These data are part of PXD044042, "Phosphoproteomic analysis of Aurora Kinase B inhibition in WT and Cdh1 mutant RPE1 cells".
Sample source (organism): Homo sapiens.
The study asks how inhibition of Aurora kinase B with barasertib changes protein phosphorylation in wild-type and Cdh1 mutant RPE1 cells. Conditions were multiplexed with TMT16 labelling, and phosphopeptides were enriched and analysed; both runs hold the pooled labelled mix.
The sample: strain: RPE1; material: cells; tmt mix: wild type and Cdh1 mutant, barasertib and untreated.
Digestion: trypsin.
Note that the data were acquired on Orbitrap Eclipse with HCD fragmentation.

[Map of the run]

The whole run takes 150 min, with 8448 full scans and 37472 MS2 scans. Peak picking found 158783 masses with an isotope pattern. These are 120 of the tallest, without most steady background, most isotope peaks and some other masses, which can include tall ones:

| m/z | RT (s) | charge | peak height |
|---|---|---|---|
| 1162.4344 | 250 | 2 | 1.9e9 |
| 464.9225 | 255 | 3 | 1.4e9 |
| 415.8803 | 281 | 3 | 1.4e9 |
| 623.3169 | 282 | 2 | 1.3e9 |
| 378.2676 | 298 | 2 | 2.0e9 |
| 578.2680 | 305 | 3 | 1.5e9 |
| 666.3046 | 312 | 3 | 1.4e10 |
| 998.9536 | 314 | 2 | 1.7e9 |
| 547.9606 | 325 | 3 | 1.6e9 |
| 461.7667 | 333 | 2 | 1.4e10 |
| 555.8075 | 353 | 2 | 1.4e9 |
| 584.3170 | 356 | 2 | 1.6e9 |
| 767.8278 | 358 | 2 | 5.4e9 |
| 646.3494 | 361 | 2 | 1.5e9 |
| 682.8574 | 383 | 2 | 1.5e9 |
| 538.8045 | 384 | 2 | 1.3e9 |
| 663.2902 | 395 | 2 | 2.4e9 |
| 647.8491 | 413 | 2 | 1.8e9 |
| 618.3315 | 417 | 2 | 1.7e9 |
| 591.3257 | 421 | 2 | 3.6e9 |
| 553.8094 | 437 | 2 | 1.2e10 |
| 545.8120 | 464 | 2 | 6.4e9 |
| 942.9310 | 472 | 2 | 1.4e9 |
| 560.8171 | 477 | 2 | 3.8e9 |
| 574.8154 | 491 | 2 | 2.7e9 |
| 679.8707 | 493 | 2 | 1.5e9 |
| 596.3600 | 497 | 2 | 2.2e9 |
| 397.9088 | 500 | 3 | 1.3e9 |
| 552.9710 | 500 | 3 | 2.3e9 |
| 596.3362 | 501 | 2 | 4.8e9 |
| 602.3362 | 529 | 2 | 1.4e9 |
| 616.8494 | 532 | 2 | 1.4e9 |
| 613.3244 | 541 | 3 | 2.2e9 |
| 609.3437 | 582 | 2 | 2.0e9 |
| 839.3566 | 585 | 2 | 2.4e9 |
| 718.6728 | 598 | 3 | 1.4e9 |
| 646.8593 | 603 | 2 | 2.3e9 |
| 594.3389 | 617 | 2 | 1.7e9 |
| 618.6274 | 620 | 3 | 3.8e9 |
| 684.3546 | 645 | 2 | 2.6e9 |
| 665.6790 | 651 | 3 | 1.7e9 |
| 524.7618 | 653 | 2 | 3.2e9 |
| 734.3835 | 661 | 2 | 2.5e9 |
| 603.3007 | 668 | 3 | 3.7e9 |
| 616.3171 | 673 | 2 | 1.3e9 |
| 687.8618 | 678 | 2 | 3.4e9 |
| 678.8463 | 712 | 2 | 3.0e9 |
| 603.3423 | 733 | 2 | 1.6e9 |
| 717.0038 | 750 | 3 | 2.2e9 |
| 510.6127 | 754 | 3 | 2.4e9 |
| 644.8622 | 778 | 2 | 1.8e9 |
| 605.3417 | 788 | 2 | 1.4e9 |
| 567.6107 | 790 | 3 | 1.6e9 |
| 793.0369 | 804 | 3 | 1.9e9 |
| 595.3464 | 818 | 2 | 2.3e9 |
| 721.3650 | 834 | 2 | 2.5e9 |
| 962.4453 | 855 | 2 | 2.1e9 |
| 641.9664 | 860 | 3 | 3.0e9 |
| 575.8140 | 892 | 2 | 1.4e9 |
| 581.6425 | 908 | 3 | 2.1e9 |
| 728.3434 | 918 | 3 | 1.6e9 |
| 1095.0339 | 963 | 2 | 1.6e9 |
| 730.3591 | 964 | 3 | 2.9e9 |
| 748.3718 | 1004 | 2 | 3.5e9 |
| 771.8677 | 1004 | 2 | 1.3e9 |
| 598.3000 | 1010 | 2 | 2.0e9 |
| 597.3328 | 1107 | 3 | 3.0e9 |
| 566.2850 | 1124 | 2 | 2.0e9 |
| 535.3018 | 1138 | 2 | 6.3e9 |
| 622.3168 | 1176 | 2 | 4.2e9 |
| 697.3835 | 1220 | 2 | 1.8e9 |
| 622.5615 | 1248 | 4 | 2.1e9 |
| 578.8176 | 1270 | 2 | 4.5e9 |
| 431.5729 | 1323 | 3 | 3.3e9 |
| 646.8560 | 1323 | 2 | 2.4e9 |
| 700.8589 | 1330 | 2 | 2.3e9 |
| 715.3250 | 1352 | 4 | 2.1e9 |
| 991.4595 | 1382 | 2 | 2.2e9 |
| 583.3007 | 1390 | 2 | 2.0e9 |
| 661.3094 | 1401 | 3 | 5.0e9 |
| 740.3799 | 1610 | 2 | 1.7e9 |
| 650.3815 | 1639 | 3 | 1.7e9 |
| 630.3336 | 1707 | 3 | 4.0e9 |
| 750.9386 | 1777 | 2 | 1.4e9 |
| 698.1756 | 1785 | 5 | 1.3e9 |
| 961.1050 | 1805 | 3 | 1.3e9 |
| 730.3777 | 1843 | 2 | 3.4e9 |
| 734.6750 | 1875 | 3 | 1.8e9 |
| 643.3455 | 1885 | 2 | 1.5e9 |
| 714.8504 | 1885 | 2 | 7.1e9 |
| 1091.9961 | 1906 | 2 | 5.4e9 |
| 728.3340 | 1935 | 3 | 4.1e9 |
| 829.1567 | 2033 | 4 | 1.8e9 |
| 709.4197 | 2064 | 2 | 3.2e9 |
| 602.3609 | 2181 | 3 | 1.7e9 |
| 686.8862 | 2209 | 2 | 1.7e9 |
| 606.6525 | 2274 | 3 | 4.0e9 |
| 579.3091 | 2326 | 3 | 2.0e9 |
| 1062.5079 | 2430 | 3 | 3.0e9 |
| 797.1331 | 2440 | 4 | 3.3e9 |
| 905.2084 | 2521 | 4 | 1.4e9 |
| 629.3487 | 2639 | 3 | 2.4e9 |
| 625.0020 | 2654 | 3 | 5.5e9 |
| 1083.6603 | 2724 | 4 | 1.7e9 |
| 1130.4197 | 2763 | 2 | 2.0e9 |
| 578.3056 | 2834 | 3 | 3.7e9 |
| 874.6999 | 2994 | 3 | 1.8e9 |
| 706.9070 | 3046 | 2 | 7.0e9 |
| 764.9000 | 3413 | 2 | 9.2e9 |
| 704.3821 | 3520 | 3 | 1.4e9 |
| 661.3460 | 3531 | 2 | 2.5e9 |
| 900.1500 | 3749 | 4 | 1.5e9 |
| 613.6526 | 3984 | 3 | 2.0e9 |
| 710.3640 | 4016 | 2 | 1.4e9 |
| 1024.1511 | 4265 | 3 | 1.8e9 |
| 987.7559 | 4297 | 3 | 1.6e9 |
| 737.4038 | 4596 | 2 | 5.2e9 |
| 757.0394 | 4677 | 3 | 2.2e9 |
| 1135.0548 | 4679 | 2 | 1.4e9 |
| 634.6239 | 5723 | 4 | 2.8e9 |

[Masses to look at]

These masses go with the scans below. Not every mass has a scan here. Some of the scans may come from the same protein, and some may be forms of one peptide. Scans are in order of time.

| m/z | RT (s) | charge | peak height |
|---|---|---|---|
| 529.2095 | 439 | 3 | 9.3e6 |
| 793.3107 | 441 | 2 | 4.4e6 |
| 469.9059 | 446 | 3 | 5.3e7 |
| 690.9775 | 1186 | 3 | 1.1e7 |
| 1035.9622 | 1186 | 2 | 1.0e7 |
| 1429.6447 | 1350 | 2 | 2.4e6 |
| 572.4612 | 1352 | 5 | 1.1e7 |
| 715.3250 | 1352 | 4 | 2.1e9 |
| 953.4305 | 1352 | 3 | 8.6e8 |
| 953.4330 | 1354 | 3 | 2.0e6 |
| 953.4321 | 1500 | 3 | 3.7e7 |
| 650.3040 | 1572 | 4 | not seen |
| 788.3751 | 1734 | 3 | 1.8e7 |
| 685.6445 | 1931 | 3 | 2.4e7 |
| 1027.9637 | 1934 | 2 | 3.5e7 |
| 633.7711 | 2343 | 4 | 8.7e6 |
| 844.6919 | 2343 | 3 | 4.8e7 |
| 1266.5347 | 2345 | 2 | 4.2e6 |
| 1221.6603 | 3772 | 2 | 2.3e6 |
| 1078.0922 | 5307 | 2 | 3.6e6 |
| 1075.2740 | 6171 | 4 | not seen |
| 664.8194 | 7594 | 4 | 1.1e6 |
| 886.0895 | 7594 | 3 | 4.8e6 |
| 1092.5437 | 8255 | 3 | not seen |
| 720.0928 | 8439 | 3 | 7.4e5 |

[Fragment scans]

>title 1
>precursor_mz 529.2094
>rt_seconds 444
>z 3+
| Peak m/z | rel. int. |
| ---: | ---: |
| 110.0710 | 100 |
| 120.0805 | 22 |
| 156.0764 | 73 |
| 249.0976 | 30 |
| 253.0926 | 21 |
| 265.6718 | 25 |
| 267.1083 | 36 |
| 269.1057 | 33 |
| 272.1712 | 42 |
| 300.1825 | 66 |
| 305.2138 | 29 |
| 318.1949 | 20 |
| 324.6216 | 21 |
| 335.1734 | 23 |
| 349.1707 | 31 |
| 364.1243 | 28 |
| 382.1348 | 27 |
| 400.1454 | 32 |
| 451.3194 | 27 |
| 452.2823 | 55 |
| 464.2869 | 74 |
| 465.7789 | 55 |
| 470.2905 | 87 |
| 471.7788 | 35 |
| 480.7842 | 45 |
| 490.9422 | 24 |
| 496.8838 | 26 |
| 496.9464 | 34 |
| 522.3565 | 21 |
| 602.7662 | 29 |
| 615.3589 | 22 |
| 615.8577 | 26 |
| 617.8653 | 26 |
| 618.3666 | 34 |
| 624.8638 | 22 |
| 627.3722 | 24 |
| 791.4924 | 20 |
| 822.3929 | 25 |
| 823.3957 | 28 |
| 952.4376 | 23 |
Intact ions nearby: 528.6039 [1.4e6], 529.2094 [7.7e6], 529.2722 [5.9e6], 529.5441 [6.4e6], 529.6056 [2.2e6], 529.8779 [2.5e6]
Interpretation: (tmtpro)-FAS(ph)DDEHDEH
Certainty: 99%
Lower-ranked matches: nothing close
Ion assignments:
| m/z | ion |
|---|---|
| 110.0710 | immonium H |
| 120.0805 | immonium F |
| 156.0764 | y1 |
| 267.1083 | y2-H2O |
| 269.1057 | y4++ |
| 305.2138 | intact tag |
| 324.6216 | y5-H2O++ |
| 382.1348 | y3-H2O |
| 400.1454 | y3 |
| 452.2823 | b1 |
| 822.3929 | b5-H3PO4 |

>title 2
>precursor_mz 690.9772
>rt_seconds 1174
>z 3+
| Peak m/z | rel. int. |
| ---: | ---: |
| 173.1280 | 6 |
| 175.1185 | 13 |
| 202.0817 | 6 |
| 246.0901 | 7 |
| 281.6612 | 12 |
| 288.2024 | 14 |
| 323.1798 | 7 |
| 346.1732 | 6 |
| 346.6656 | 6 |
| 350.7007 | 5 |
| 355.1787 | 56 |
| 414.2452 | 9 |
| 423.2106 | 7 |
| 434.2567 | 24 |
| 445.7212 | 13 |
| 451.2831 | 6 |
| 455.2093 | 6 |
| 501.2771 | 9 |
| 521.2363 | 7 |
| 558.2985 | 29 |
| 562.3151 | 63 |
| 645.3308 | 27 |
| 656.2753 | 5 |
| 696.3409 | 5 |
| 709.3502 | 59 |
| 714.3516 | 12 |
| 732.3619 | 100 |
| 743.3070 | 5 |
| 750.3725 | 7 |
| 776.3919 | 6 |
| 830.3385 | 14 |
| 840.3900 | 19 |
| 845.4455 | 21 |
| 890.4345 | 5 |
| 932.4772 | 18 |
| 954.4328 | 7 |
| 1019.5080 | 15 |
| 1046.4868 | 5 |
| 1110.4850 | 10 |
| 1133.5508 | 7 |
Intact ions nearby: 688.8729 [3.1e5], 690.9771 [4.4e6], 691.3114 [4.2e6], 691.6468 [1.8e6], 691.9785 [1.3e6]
Interpretation: (tmtpro)-EQM(ox)MNSSISSGSGS(ph)LR
Certainty: 95%
Lower-ranked matches: nothing close
Ion assignments:
| m/z | ion |
|---|---|
| 175.1185 | y1 |
| 202.0817 | internal NS |
| 246.0901 | internal MN |
| 288.2024 | y2 |
| 414.2452 | y4-H3PO4 |
| 434.2567 | b1 |
| 501.2771 | y5-H3PO4 |
| 558.2985 | y6-H3PO4 |
| 562.3151 | b2 |
| 645.3308 | y7-H3PO4 |
| 656.2753 | y6 |
| 709.3502 | b3 |
| 732.3619 | y8-H3PO4 |
| 743.3070 | y7 |
| 776.3919 | b4-CH4SO |
| 830.3385 | y8 |
| 840.3900 | b4 |
| 845.4455 | y9-H3PO4 |
| 890.4345 | b5-CH4SO |
| 932.4772 | y10-H3PO4 |
| 954.4328 | b5 |
| 1019.5080 | y11-H3PO4 |
| 1110.4850 | b7-H2O |
| 1133.5508 | y12-H3PO4 |

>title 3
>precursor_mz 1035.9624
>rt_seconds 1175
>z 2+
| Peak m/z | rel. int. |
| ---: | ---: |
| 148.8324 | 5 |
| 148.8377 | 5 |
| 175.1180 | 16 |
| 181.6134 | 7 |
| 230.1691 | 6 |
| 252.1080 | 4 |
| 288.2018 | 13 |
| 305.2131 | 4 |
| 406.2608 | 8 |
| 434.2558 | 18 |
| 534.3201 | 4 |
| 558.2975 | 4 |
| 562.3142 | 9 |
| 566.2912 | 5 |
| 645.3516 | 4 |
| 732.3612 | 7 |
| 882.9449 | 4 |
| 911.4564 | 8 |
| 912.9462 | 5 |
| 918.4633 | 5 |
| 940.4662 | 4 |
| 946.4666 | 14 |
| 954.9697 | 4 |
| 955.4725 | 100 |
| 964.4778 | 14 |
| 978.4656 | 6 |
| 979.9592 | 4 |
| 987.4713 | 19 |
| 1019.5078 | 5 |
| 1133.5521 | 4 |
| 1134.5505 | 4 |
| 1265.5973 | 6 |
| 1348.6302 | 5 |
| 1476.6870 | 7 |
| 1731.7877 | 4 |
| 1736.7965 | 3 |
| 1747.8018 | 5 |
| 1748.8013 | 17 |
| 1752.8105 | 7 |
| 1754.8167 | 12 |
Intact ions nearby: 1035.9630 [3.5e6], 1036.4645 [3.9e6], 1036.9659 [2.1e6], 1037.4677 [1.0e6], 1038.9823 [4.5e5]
Interpretation: (tmtpro)-EQM(ox)MNSSISSGSGS(ph)LR
Certainty: 35%
Lower-ranked matches: (tmtpro)-EQMM(ox)NSSISSGS(ph)GSLR, 30%; (tmtpro)-EQM(ox)MNSSISSGS(ph)GSLR, 20%; (tmtpro)-EQM(ox)MNSSISS(ph)GSGSLR, 5%
Ion assignments, assuming the first:
| m/z | ion |
|---|---|
| 175.1180 | y1 |
| 288.2018 | y2 |
| 305.2131 | intact tag |
| 406.2608 | a1 |
| 434.2558 | b1 |
| 534.3201 | a2 |
| 558.2975 | y6-H3PO4 |
| 562.3142 | b2 |
| 645.3516 | b3-CH4SO |
| 732.3612 | y8-H3PO4 |
| 1019.5078 | y11-H3PO4 |
| 1133.5521 | y12-H3PO4 |
| 1134.5505 | y12-H3PO4 13C |

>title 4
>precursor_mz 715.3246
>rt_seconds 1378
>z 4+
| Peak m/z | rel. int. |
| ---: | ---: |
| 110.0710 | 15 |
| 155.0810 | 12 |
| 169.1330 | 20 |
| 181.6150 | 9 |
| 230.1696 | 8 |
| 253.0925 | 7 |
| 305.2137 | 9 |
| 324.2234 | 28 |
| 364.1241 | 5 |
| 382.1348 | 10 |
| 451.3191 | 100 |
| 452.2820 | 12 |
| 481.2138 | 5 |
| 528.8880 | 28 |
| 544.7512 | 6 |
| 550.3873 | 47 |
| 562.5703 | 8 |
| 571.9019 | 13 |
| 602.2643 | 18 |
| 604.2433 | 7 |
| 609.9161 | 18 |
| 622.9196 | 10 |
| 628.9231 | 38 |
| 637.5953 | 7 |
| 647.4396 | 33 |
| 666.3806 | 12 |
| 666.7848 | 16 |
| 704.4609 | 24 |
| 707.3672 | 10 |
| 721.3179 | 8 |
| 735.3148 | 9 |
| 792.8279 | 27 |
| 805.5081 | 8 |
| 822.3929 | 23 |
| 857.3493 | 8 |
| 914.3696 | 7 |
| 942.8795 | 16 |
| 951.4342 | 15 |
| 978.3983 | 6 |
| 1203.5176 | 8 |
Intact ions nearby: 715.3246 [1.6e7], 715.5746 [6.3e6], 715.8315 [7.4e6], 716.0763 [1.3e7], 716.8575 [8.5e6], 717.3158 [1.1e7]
Interpretation: (tmtpro)-FAS(ph)DDEHDEHDENGATGPVK(tmtpro)
Certainty: 99%
Lower-ranked matches: nothing close
Ion assignments:
| m/z | ion |
|---|---|
| 110.0710 | immonium H |
| 155.0810 | internal GP |
| 253.0925 | internal HD |
| 305.2137 | intact tag |
| 324.2234 | y3++ |
| 364.1241 | internal DEH-H2O |
| 382.1348 | internal DEH |
| 451.3191 | y1 |
| 452.2820 | b1 |
| 544.7512 | b7-H3PO4++ |
| 550.3873 | y2 |
| 602.2643 | b8-H3PO4++ |
| 647.4396 | y3 |
| 666.7848 | b9-H3PO4++ |
| 704.4609 | y4 |
| 707.3672 | b4-H3PO4 |
| 735.3148 | b10-H3PO4++ |
| 792.8279 | b11-H3PO4++ |
| 805.5081 | y5 |
| 822.3929 | b5-H3PO4 |
| 857.3493 | b12-H3PO4++ |
| 914.3696 | b13-H3PO4++ |
| 942.8795 | b14-H3PO4++ |
| 951.4342 | b6-H3PO4 |
| 978.3983 | b15-H3PO4++ |
| 1203.5176 | b8-H3PO4 |

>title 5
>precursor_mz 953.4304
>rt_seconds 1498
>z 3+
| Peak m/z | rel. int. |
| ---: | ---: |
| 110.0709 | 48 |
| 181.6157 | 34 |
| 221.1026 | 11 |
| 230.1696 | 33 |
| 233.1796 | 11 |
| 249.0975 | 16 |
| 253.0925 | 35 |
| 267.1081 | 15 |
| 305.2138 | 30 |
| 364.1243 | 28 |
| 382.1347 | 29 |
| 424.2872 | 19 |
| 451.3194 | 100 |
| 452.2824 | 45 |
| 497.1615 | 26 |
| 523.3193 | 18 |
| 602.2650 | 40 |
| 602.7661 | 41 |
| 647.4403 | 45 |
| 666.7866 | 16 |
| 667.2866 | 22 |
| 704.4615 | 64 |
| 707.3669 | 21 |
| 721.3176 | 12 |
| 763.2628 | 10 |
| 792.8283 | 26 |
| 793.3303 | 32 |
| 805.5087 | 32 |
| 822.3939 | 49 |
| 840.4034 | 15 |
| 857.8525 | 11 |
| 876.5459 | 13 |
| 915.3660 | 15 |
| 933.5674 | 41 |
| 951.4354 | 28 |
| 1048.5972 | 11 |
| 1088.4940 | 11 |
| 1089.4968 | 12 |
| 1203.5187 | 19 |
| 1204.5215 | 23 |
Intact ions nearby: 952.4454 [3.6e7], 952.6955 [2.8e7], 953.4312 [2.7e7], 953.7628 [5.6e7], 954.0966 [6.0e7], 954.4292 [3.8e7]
The same neutral mass as scan 4, in a different charge state, but 2 min later. Recurring here: scan 4's b1, y1, y3, y4 and y5.
Interpretation: (tmtpro)-FAS(ph)DDEHDEHDENGATGPVK(tmtpro)
Certainty: 99%
Lower-ranked matches: nothing close
Ion assignments:
| m/z | ion |
|---|---|
| 110.0709 | immonium H |
| 249.0975 | internal EH-H2O |
| 253.0925 | internal HD |
| 267.1081 | internal EH |
| 305.2138 | intact tag |
| 364.1243 | internal DEH-H2O |
| 382.1347 | internal DEH |
| 424.2872 | a1 |
| 451.3194 | y1 |
| 452.2824 | b1 |
| 497.1615 | internal DDEH |
| 523.3193 | b2 |
| 602.2650 | b8-H3PO4++ |
| 602.7661 | b8-H3PO4++ 13C |
| 647.4403 | y3 |
| 666.7866 | b9-H3PO4++ |
| 667.2866 | b9-H3PO4++ 13C |
| 704.4615 | y4 |
| 707.3669 | b4-H3PO4 |
| 792.8283 | b11-H3PO4++ |
| 793.3303 | b11-H3PO4++ 13C |
| 805.5087 | y5 |
| 822.3939 | b5-H3PO4 |
| 876.5459 | y6 |
| 933.5674 | y7 |
| 951.4354 | b6-H3PO4 |
| 1088.4940 | b7-H3PO4 |
| 1089.4968 | b7-H3PO4 13C |
| 1203.5187 | b8-H3PO4 |
| 1204.5215 | b8-H3PO4 13C |

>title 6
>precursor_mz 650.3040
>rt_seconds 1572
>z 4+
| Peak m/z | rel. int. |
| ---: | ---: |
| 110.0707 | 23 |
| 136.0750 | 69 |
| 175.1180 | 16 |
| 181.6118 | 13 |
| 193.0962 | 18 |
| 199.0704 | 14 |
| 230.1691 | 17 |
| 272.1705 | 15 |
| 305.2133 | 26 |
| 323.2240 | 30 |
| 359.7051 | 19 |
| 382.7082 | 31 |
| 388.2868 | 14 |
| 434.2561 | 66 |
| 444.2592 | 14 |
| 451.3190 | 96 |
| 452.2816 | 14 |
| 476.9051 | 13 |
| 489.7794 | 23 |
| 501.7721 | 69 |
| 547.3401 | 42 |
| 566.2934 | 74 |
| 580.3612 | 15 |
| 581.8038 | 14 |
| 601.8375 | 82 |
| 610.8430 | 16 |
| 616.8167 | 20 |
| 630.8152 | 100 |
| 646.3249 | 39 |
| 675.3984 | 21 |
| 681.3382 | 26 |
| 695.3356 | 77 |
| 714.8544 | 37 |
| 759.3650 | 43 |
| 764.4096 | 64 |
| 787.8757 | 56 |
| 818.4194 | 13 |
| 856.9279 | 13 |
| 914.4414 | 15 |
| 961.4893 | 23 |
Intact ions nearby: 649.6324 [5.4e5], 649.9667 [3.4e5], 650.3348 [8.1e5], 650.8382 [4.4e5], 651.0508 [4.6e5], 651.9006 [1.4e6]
Interpretation: no reliable match

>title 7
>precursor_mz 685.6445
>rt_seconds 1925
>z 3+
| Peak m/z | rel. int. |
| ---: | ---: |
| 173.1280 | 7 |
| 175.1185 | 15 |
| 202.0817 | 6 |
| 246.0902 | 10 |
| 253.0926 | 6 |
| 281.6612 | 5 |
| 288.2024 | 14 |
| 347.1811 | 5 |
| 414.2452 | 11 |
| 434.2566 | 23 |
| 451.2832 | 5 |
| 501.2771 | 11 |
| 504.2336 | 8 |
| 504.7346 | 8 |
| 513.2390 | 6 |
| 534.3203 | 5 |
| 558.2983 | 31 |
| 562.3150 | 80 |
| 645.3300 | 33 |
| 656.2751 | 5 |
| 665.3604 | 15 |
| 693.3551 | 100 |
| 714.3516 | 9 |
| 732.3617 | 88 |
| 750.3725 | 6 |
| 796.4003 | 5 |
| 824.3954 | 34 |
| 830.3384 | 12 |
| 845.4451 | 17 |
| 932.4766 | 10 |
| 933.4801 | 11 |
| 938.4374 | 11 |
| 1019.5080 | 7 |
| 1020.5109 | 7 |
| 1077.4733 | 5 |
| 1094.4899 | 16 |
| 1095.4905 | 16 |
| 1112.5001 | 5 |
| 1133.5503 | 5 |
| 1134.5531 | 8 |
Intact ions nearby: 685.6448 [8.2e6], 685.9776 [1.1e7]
Against scan 2, the neutral mass is about 16.00 Da lighter. Recurring here: that scan's b1, b2, y1, y2, y6 and y8. Moved by the same mass: scan 2's b3 to 693.3551, b4 to 824.3954, b5 to 938.4374.
Interpretation: (tmtpro)-EQMMNSSISSGSGS(ph)LR
Certainty: 95%
Lower-ranked matches: (tmtpro)-EQMMNSSISSGS(ph)GSLR, 5%
Ion assignments, assuming the first:
| m/z | ion |
|---|---|
| 175.1185 | y1 |
| 202.0817 | internal NS |
| 246.0902 | internal MN |
| 288.2024 | y2 |
| 414.2452 | y4-H3PO4 |
| 434.2566 | b1 |
| 501.2771 | y5-H3PO4 |
| 534.3203 | a2 |
| 558.2983 | y6-H3PO4 |
| 562.3150 | b2 |
| 645.3300 | y7-H3PO4 |
| 656.2751 | y6 |
| 665.3604 | a3 |
| 693.3551 | b3 |
| 732.3617 | y8-H3PO4 |
| 796.4003 | a4 |
| 824.3954 | b4 |
| 830.3384 | y8 |
| 845.4451 | y9-H3PO4 |
| 932.4766 | y10-H3PO4 |
| 933.4801 | y10-H3PO4 13C |
| 938.4374 | b5 |
| 1019.5080 | y11-H3PO4 |
| 1020.5109 | y11-H3PO4 13C |
| 1094.4899 | b7-H2O |
| 1095.4905 | b7-H2O 13C |
| 1112.5001 | b7 |
| 1133.5503 | y12-H3PO4 |

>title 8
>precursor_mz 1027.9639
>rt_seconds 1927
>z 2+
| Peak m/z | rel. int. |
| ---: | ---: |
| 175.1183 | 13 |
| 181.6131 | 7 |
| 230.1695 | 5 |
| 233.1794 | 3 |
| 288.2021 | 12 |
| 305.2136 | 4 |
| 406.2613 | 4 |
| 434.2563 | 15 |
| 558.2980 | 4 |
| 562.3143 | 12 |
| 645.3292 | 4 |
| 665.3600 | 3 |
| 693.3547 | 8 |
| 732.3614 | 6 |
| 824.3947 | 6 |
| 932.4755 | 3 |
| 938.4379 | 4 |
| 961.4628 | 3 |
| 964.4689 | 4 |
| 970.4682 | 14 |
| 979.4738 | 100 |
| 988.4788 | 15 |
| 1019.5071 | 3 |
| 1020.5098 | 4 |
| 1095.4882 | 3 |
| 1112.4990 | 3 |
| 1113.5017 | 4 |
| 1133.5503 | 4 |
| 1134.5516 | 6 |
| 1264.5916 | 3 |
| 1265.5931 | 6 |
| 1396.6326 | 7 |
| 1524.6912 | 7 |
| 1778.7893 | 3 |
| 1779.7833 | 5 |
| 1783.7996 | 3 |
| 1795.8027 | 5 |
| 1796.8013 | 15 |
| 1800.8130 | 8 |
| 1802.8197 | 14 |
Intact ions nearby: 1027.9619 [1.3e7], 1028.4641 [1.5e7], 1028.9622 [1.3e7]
Interpretation: (tmtpro)-EQMMNSSISSGSGS(ph)LR
Certainty: 45%
Lower-ranked matches: (tmtpro)-EQMMNSSISSGS(ph)GSLR, 40%; (tmtpro)-EQMMNSSISS(ph)GSGSLR, 10%
Ion assignments, assuming the first:
| m/z | ion |
|---|---|
| 175.1183 | y1 |
| 288.2021 | y2 |
| 305.2136 | intact tag |
| 406.2613 | a1 |
| 434.2563 | b1 |
| 558.2980 | y6-H3PO4 |
| 562.3143 | b2 |
| 645.3292 | y7-H3PO4 |
| 665.3600 | a3 |
| 693.3547 | b3 |
| 732.3614 | y8-H3PO4 |
| 824.3947 | b4 |
| 932.4755 | y10-H3PO4 |
| 938.4379 | b5 |
| 1019.5071 | y11-H3PO4 |
| 1020.5098 | y11-H3PO4 13C |
| 1112.4990 | b7 |
| 1113.5017 | b7 13C |
| 1133.5503 | y12-H3PO4 |
| 1134.5516 | y12-H3PO4 13C |
| 1264.5916 | y13-H3PO4 |

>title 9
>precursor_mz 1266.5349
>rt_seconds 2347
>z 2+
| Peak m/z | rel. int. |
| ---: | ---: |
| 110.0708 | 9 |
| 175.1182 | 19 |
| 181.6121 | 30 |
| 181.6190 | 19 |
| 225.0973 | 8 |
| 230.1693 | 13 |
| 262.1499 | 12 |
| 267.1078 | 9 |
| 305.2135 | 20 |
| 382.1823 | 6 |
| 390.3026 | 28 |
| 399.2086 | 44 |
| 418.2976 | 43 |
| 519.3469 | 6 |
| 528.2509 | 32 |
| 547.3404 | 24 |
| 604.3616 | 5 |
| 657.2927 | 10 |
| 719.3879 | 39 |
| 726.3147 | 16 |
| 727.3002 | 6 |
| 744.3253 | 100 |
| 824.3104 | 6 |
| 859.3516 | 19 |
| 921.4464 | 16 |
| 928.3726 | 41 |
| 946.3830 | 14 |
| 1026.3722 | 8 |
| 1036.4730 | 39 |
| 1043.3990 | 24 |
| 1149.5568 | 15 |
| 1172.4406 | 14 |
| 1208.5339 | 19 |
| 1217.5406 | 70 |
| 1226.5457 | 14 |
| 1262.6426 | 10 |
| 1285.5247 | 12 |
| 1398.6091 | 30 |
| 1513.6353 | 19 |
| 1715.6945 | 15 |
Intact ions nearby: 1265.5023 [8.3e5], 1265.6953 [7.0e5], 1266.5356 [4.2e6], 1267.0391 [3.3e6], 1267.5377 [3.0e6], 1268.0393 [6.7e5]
Interpretation: (tmtpro)-LEGDSDDLLEDS(ph)DSEEHSR
Certainty: 99%
Lower-ranked matches: nothing close
Ion assignments:
| m/z | ion |
|---|---|
| 110.0708 | immonium H |
| 175.1182 | y1 |
| 225.0973 | internal HS |
| 262.1499 | y2 |
| 267.1078 | internal EH |
| 305.2135 | intact tag |
| 382.1823 | y3-NH3 |
| 390.3026 | a1 |
| 399.2086 | y3 |
| 418.2976 | b1 |
| 519.3469 | a2 |
| 528.2509 | y4 |
| 547.3404 | b2 |
| 604.3616 | b3 |
| 657.2927 | y5 |
| 719.3879 | b4 |
| 726.3147 | y6-H2O |
| 727.3002 | y6-NH3 |
| 744.3253 | y6 |
| 859.3516 | y7 |
| 921.4464 | b6 |
| 928.3726 | y8-H3PO4 |
| 1036.4730 | b7 |
| 1043.3990 | y9-H3PO4 |
| 1149.5568 | b8 |
| 1172.4406 | y10-H3PO4 |
| 1217.5406 | precursor-H3PO4++ |
| 1262.6426 | b9 |
| 1285.5247 | y11-H3PO4 |
| 1398.6091 | y12-H3PO4 |
| 1513.6353 | y13-H3PO4 |
| 1715.6945 | y15-H3PO4 |

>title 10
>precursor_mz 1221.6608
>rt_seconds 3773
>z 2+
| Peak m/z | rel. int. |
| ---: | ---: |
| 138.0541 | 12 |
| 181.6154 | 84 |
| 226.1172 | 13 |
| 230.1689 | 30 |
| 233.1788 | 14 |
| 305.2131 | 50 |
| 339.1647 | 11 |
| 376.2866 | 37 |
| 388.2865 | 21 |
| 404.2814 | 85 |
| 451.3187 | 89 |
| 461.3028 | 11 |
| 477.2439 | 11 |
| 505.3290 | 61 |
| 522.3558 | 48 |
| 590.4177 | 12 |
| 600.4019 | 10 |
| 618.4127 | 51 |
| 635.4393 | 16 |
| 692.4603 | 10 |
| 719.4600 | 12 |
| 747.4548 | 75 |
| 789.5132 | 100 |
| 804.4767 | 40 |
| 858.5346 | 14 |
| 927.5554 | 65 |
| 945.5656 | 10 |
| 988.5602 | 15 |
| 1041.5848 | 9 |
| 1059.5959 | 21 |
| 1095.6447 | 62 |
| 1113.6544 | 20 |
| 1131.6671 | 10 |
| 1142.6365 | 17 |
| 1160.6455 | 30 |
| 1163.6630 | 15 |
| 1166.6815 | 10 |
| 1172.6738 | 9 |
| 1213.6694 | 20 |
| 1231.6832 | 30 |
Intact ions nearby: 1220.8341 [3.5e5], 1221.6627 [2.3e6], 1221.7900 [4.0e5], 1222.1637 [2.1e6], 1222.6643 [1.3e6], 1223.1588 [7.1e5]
Interpretation: unknown

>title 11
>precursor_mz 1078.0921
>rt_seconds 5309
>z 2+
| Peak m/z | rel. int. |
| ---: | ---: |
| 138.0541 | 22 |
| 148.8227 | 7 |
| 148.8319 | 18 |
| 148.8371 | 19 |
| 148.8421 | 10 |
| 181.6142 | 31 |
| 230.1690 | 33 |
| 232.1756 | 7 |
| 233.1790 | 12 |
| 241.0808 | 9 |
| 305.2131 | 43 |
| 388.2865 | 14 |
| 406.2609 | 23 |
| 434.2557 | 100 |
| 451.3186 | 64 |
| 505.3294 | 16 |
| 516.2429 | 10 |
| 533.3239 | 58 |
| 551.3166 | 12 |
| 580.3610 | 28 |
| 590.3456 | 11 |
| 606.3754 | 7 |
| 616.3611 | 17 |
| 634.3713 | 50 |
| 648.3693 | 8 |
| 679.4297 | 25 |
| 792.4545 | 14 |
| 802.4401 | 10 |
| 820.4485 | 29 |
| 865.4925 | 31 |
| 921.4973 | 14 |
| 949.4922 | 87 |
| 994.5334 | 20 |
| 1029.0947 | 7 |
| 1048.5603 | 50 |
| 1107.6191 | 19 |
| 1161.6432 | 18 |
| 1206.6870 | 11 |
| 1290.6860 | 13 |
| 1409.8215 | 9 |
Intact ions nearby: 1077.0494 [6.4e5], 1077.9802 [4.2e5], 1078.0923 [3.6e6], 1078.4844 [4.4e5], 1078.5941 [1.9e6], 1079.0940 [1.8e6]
Interpretation: (tmtpro)-EVTWEVLEGEVEK(tmtpro)
Certainty: 99%
Lower-ranked matches: nothing close
Ion assignments:
| m/z | ion |
|---|---|
| 305.2131 | intact tag |
| 406.2609 | a1 |
| 434.2557 | b1 |
| 451.3186 | y1 |
| 505.3294 | a2 |
| 516.2429 | internal VTWE |
| 533.3239 | b2 |
| 580.3610 | y2 |
| 606.3754 | a3 |
| 616.3611 | b3-H2O |
| 634.3713 | b3 |
| 679.4297 | y3 |
| 792.4545 | a4 |
| 802.4401 | b4-H2O |
| 820.4485 | b4 |
| 865.4925 | y5 |
| 921.4973 | a5 |
| 949.4922 | b5 |
| 994.5334 | y6 |
| 1048.5603 | b6 |
| 1107.6191 | y7 |
| 1161.6432 | b7 |
| 1206.6870 | y8 |
| 1290.6860 | b8 |

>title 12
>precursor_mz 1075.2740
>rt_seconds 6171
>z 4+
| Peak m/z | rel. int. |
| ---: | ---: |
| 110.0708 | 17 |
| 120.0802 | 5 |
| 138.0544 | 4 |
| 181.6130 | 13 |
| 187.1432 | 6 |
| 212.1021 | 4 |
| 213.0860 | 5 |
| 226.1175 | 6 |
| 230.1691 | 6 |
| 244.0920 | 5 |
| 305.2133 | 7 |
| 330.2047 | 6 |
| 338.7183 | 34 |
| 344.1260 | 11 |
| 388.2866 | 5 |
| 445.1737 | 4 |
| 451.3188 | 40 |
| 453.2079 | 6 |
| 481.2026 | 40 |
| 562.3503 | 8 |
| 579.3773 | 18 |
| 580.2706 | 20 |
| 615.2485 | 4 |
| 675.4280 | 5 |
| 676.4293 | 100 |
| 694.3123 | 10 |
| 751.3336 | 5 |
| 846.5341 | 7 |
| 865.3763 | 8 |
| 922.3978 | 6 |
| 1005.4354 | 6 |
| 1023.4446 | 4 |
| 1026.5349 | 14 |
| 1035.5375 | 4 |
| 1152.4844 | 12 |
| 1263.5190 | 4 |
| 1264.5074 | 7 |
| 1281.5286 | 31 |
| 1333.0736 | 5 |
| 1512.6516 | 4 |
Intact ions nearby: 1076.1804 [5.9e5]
Interpretation: (ac)-ATEHVNGNGTEEPMDTTSAVIHSENFQTLLDAGLPQK(tmtpro)
Certainty: 90%
Lower-ranked matches: nothing close
Ion assignments:
| m/z | ion |
|---|---|
| 110.0708 | immonium H |
| 120.0802 | immonium F |
| 226.1175 | internal PQ |
| 244.0920 | internal EN |
| 305.2133 | intact tag |
| 330.2047 | y3-NH3++ |
| 338.7183 | y3++ |
| 344.1260 | internal PMD |
| 445.1737 | internal PMDT |
| 451.3188 | y1 |
| 453.2079 | a4 |
| 481.2026 | b4 |
| 562.3503 | y2-NH3 |
| 579.3773 | y2 |
| 580.2706 | b5 |
| 676.4293 | y3 |
| 694.3123 | b6 |
| 751.3336 | b7 |
| 846.5341 | y5 |
| 865.3763 | b8 |
| 922.3978 | b9 |
| 1005.4354 | b10-H2O |
| 1023.4446 | b10 |
| 1152.4844 | b11 |
| 1263.5190 | b12-H2O |
| 1264.5074 | b12-NH3 |
| 1281.5286 | b12 |

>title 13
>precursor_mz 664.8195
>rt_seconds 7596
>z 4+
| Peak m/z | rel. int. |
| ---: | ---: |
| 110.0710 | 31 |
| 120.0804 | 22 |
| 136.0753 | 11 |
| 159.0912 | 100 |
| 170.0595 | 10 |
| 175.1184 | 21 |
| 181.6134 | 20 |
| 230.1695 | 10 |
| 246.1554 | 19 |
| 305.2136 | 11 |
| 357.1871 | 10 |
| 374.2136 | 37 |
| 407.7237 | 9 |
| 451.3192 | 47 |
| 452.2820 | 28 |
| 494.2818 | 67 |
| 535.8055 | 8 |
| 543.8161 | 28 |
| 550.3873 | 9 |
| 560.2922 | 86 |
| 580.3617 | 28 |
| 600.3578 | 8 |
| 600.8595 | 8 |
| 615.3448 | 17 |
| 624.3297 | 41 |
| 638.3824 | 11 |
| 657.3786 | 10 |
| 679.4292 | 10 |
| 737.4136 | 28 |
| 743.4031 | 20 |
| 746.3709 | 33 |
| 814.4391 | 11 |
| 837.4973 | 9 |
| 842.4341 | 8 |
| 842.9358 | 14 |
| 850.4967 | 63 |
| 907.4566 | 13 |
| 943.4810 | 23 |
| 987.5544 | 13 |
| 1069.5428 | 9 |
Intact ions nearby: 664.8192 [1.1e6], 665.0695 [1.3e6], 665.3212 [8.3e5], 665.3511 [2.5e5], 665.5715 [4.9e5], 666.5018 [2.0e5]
Interpretation: (tmtpro)-FGDILHVINAS(ph)DDEWWQAR
Certainty: 99%
Lower-ranked matches: nothing close
Ion assignments:
| m/z | ion |
|---|---|
| 110.0710 | immonium H |
| 120.0804 | immonium F |
| 159.0912 | immonium W |
| 175.1184 | y1 |
| 246.1554 | y2 |
| 305.2136 | intact tag |
| 357.1871 | y3-NH3 |
| 374.2136 | y3 |
| 452.2820 | b1 |
| 494.2818 | b6++ |
| 543.8161 | b7++ |
| 560.2922 | y4 |
| 600.3578 | b8++ |
| 600.8595 | b8++ 13C |
| 624.3297 | b3 |
| 657.3786 | b9++ |
| 737.4136 | b4 |
| 746.3709 | y5 |
| 842.4341 | b13-H3PO4++ |
| 842.9358 | b13-H3PO4++ 13C |
| 850.4967 | b5 |
| 987.5544 | b6 |

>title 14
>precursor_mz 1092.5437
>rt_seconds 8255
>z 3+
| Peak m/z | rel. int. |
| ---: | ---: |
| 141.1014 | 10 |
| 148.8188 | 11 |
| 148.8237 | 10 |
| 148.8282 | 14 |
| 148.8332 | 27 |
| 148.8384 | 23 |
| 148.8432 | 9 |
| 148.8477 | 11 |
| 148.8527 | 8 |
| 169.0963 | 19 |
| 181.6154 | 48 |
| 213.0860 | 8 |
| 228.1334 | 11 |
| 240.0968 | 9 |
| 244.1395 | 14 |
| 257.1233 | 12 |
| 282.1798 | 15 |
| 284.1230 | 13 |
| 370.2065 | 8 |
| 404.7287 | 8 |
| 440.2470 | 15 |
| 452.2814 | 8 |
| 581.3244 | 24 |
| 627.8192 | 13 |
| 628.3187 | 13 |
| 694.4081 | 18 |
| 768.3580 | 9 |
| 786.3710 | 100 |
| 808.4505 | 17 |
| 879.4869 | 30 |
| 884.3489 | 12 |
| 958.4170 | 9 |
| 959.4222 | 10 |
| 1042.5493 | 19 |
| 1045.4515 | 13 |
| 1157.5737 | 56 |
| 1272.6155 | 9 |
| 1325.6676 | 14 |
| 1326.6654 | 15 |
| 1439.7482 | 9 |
Interpretation: (tmtpro)-FEINAYDPAIVQQLILSGDPSSGVDS(ph)R
Certainty: 85%
Lower-ranked matches: nothing close
Ion assignments:
| m/z | ion |
|---|---|
| 141.1014 | internal PA-CO |
| 169.0963 | internal PA |
| 213.0860 | internal DP |
| 228.1334 | internal IN |
| 244.1395 | y2-H3PO4 |
| 257.1233 | internal QQ |
| 282.1798 | internal PAI |
| 284.1230 | internal DPA |
| 370.2065 | internal QQL |
| 452.2814 | b1 |
| 581.3244 | b2 |
| 694.4081 | b3 |
| 786.3710 | y8-H3PO4 |
| 808.4505 | b4 |
| 879.4869 | b5 |
| 884.3489 | y8 |
| 958.4170 | y10-H3PO4 |
| 959.4222 | y10-H3PO4 13C |
| 1042.5493 | b6 |
| 1045.4515 | y11-H3PO4 |
| 1157.5737 | b7 |
| 1325.6676 | b9 |
| 1326.6654 | b9 13C |

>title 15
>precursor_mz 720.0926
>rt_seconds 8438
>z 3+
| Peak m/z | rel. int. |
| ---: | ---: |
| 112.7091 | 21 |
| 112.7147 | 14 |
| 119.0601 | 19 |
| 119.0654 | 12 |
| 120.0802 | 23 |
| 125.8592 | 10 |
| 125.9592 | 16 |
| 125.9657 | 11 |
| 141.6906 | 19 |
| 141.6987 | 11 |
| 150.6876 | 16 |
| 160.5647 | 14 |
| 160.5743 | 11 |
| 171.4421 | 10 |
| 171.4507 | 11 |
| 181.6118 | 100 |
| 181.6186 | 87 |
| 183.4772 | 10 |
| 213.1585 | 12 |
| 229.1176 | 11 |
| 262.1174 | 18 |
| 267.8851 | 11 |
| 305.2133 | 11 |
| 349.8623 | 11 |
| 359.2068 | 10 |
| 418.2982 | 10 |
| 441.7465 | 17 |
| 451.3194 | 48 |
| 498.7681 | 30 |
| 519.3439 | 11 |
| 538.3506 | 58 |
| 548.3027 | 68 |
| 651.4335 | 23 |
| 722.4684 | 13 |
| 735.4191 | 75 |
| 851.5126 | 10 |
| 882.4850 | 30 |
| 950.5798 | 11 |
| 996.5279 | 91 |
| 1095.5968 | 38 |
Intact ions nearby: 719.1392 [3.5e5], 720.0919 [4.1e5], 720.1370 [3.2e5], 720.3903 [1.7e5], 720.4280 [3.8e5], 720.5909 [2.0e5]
Interpretation: (tmtpro)-LTTDFNVIVEALSK(tmtpro)
Certainty: 99%
Lower-ranked matches: nothing close
Ion assignments:
| m/z | ion |
|---|---|
| 120.0802 | immonium F |
| 213.1585 | internal VI |
| 229.1176 | internal VE |
| 262.1174 | internal FN |
| 305.2133 | intact tag |
| 418.2982 | b1 |
| 451.3194 | y1 |
| 519.3439 | b2 |
| 538.3506 | y2 |
| 651.4335 | y3 |
| 722.4684 | y4 |
| 735.4191 | b4 |
| 851.5126 | y5 |
| 882.4850 | b5 |
| 950.5798 | y6 |
| 996.5279 | b6 |
| 1095.5968 | b7 |

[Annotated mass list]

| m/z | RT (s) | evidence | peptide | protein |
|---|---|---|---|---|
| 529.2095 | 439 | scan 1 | (tmtpro)-FAS(ph)DDEHDEH | SSB |
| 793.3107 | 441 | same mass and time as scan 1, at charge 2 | (tmtpro)-FAS(ph)DDEHDEH | SSB |
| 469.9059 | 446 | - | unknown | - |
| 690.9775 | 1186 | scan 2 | (tmtpro)-EQM(ox)MNSSISSGSGS(ph)LR | DLG1 |
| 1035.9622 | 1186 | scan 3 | (tmtpro)-EQM(ox)MNSSISSGSGS(ph)LR (site uncertain) | DLG1 |
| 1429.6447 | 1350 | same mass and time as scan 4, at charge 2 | (tmtpro)-FAS(ph)DDEHDEHDENGATGPVK(tmtpro) | SSB |
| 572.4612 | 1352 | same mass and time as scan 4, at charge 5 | (tmtpro)-FAS(ph)DDEHDEHDENGATGPVK(tmtpro) | SSB |
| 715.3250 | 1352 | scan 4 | (tmtpro)-FAS(ph)DDEHDEHDENGATGPVK(tmtpro) | SSB |
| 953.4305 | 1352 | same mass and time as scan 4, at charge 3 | (tmtpro)-FAS(ph)DDEHDEHDENGATGPVK(tmtpro) | SSB |
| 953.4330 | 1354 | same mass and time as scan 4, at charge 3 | (tmtpro)-FAS(ph)DDEHDEHDENGATGPVK(tmtpro) | SSB |
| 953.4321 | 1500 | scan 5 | (tmtpro)-FAS(ph)DDEHDEHDENGATGPVK(tmtpro) | SSB |
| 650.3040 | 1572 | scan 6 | unknown | - |
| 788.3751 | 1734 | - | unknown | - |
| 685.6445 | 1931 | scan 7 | (tmtpro)-EQMMNSSISSGSGS(ph)LR (site uncertain) | DLG1 |
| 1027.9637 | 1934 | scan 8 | (tmtpro)-EQMMNSSISSGSGS(ph)LR (site uncertain) | DLG1 |
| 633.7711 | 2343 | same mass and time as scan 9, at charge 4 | (tmtpro)-LEGDSDDLLEDS(ph)DSEEHSR | BIRC6 |
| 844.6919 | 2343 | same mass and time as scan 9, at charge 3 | (tmtpro)-LEGDSDDLLEDS(ph)DSEEHSR | BIRC6 |
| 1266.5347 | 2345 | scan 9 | (tmtpro)-LEGDSDDLLEDS(ph)DSEEHSR | BIRC6 |
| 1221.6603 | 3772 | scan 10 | unknown | - |
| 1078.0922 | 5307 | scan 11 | (tmtpro)-EVTWEVLEGEVEK(tmtpro) | SSB |
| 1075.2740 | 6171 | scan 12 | (ac)-ATEHVNGNGTEEPMDTTSAVIHSENFQTLLDAGLPQK(tmtpro) | SYNCRIP |
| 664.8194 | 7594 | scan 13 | (tmtpro)-FGDILHVINAS(ph)DDEWWQAR | DLG1 |
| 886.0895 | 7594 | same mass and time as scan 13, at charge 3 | (tmtpro)-FGDILHVINAS(ph)DDEWWQAR | DLG1 |
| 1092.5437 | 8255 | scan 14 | (tmtpro)-FEINAYDPAIVQQLILSGDPSSGVDS(ph)R | BIRC6 |
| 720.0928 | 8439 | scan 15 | (tmtpro)-LTTDFNVIVEALSK(tmtpro) | SSB |

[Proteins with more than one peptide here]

- Scans 1, 4, 5, 11 and 15: 4 peptides of Lupus La protein (SSB, P05455). These scans cover residues 61-74, 300-312 and 364-383 of its 408 residues.
- Scans 2, 3, 7, 8 and 13: 2 peptides of Disks large homolog 1 (DLG1, Q12959). These scans cover residues 562-577 and 609-627 of its 904 residues.
- Scans 9 and 14: 2 peptides of Dual E2 ubiquitin-conjugating enzyme/E3 ubiquitin-protein ligase BIRC6 (BIRC6, Q9NR09). These scans cover residues 424-450 and 469-487 of its 4857 residues.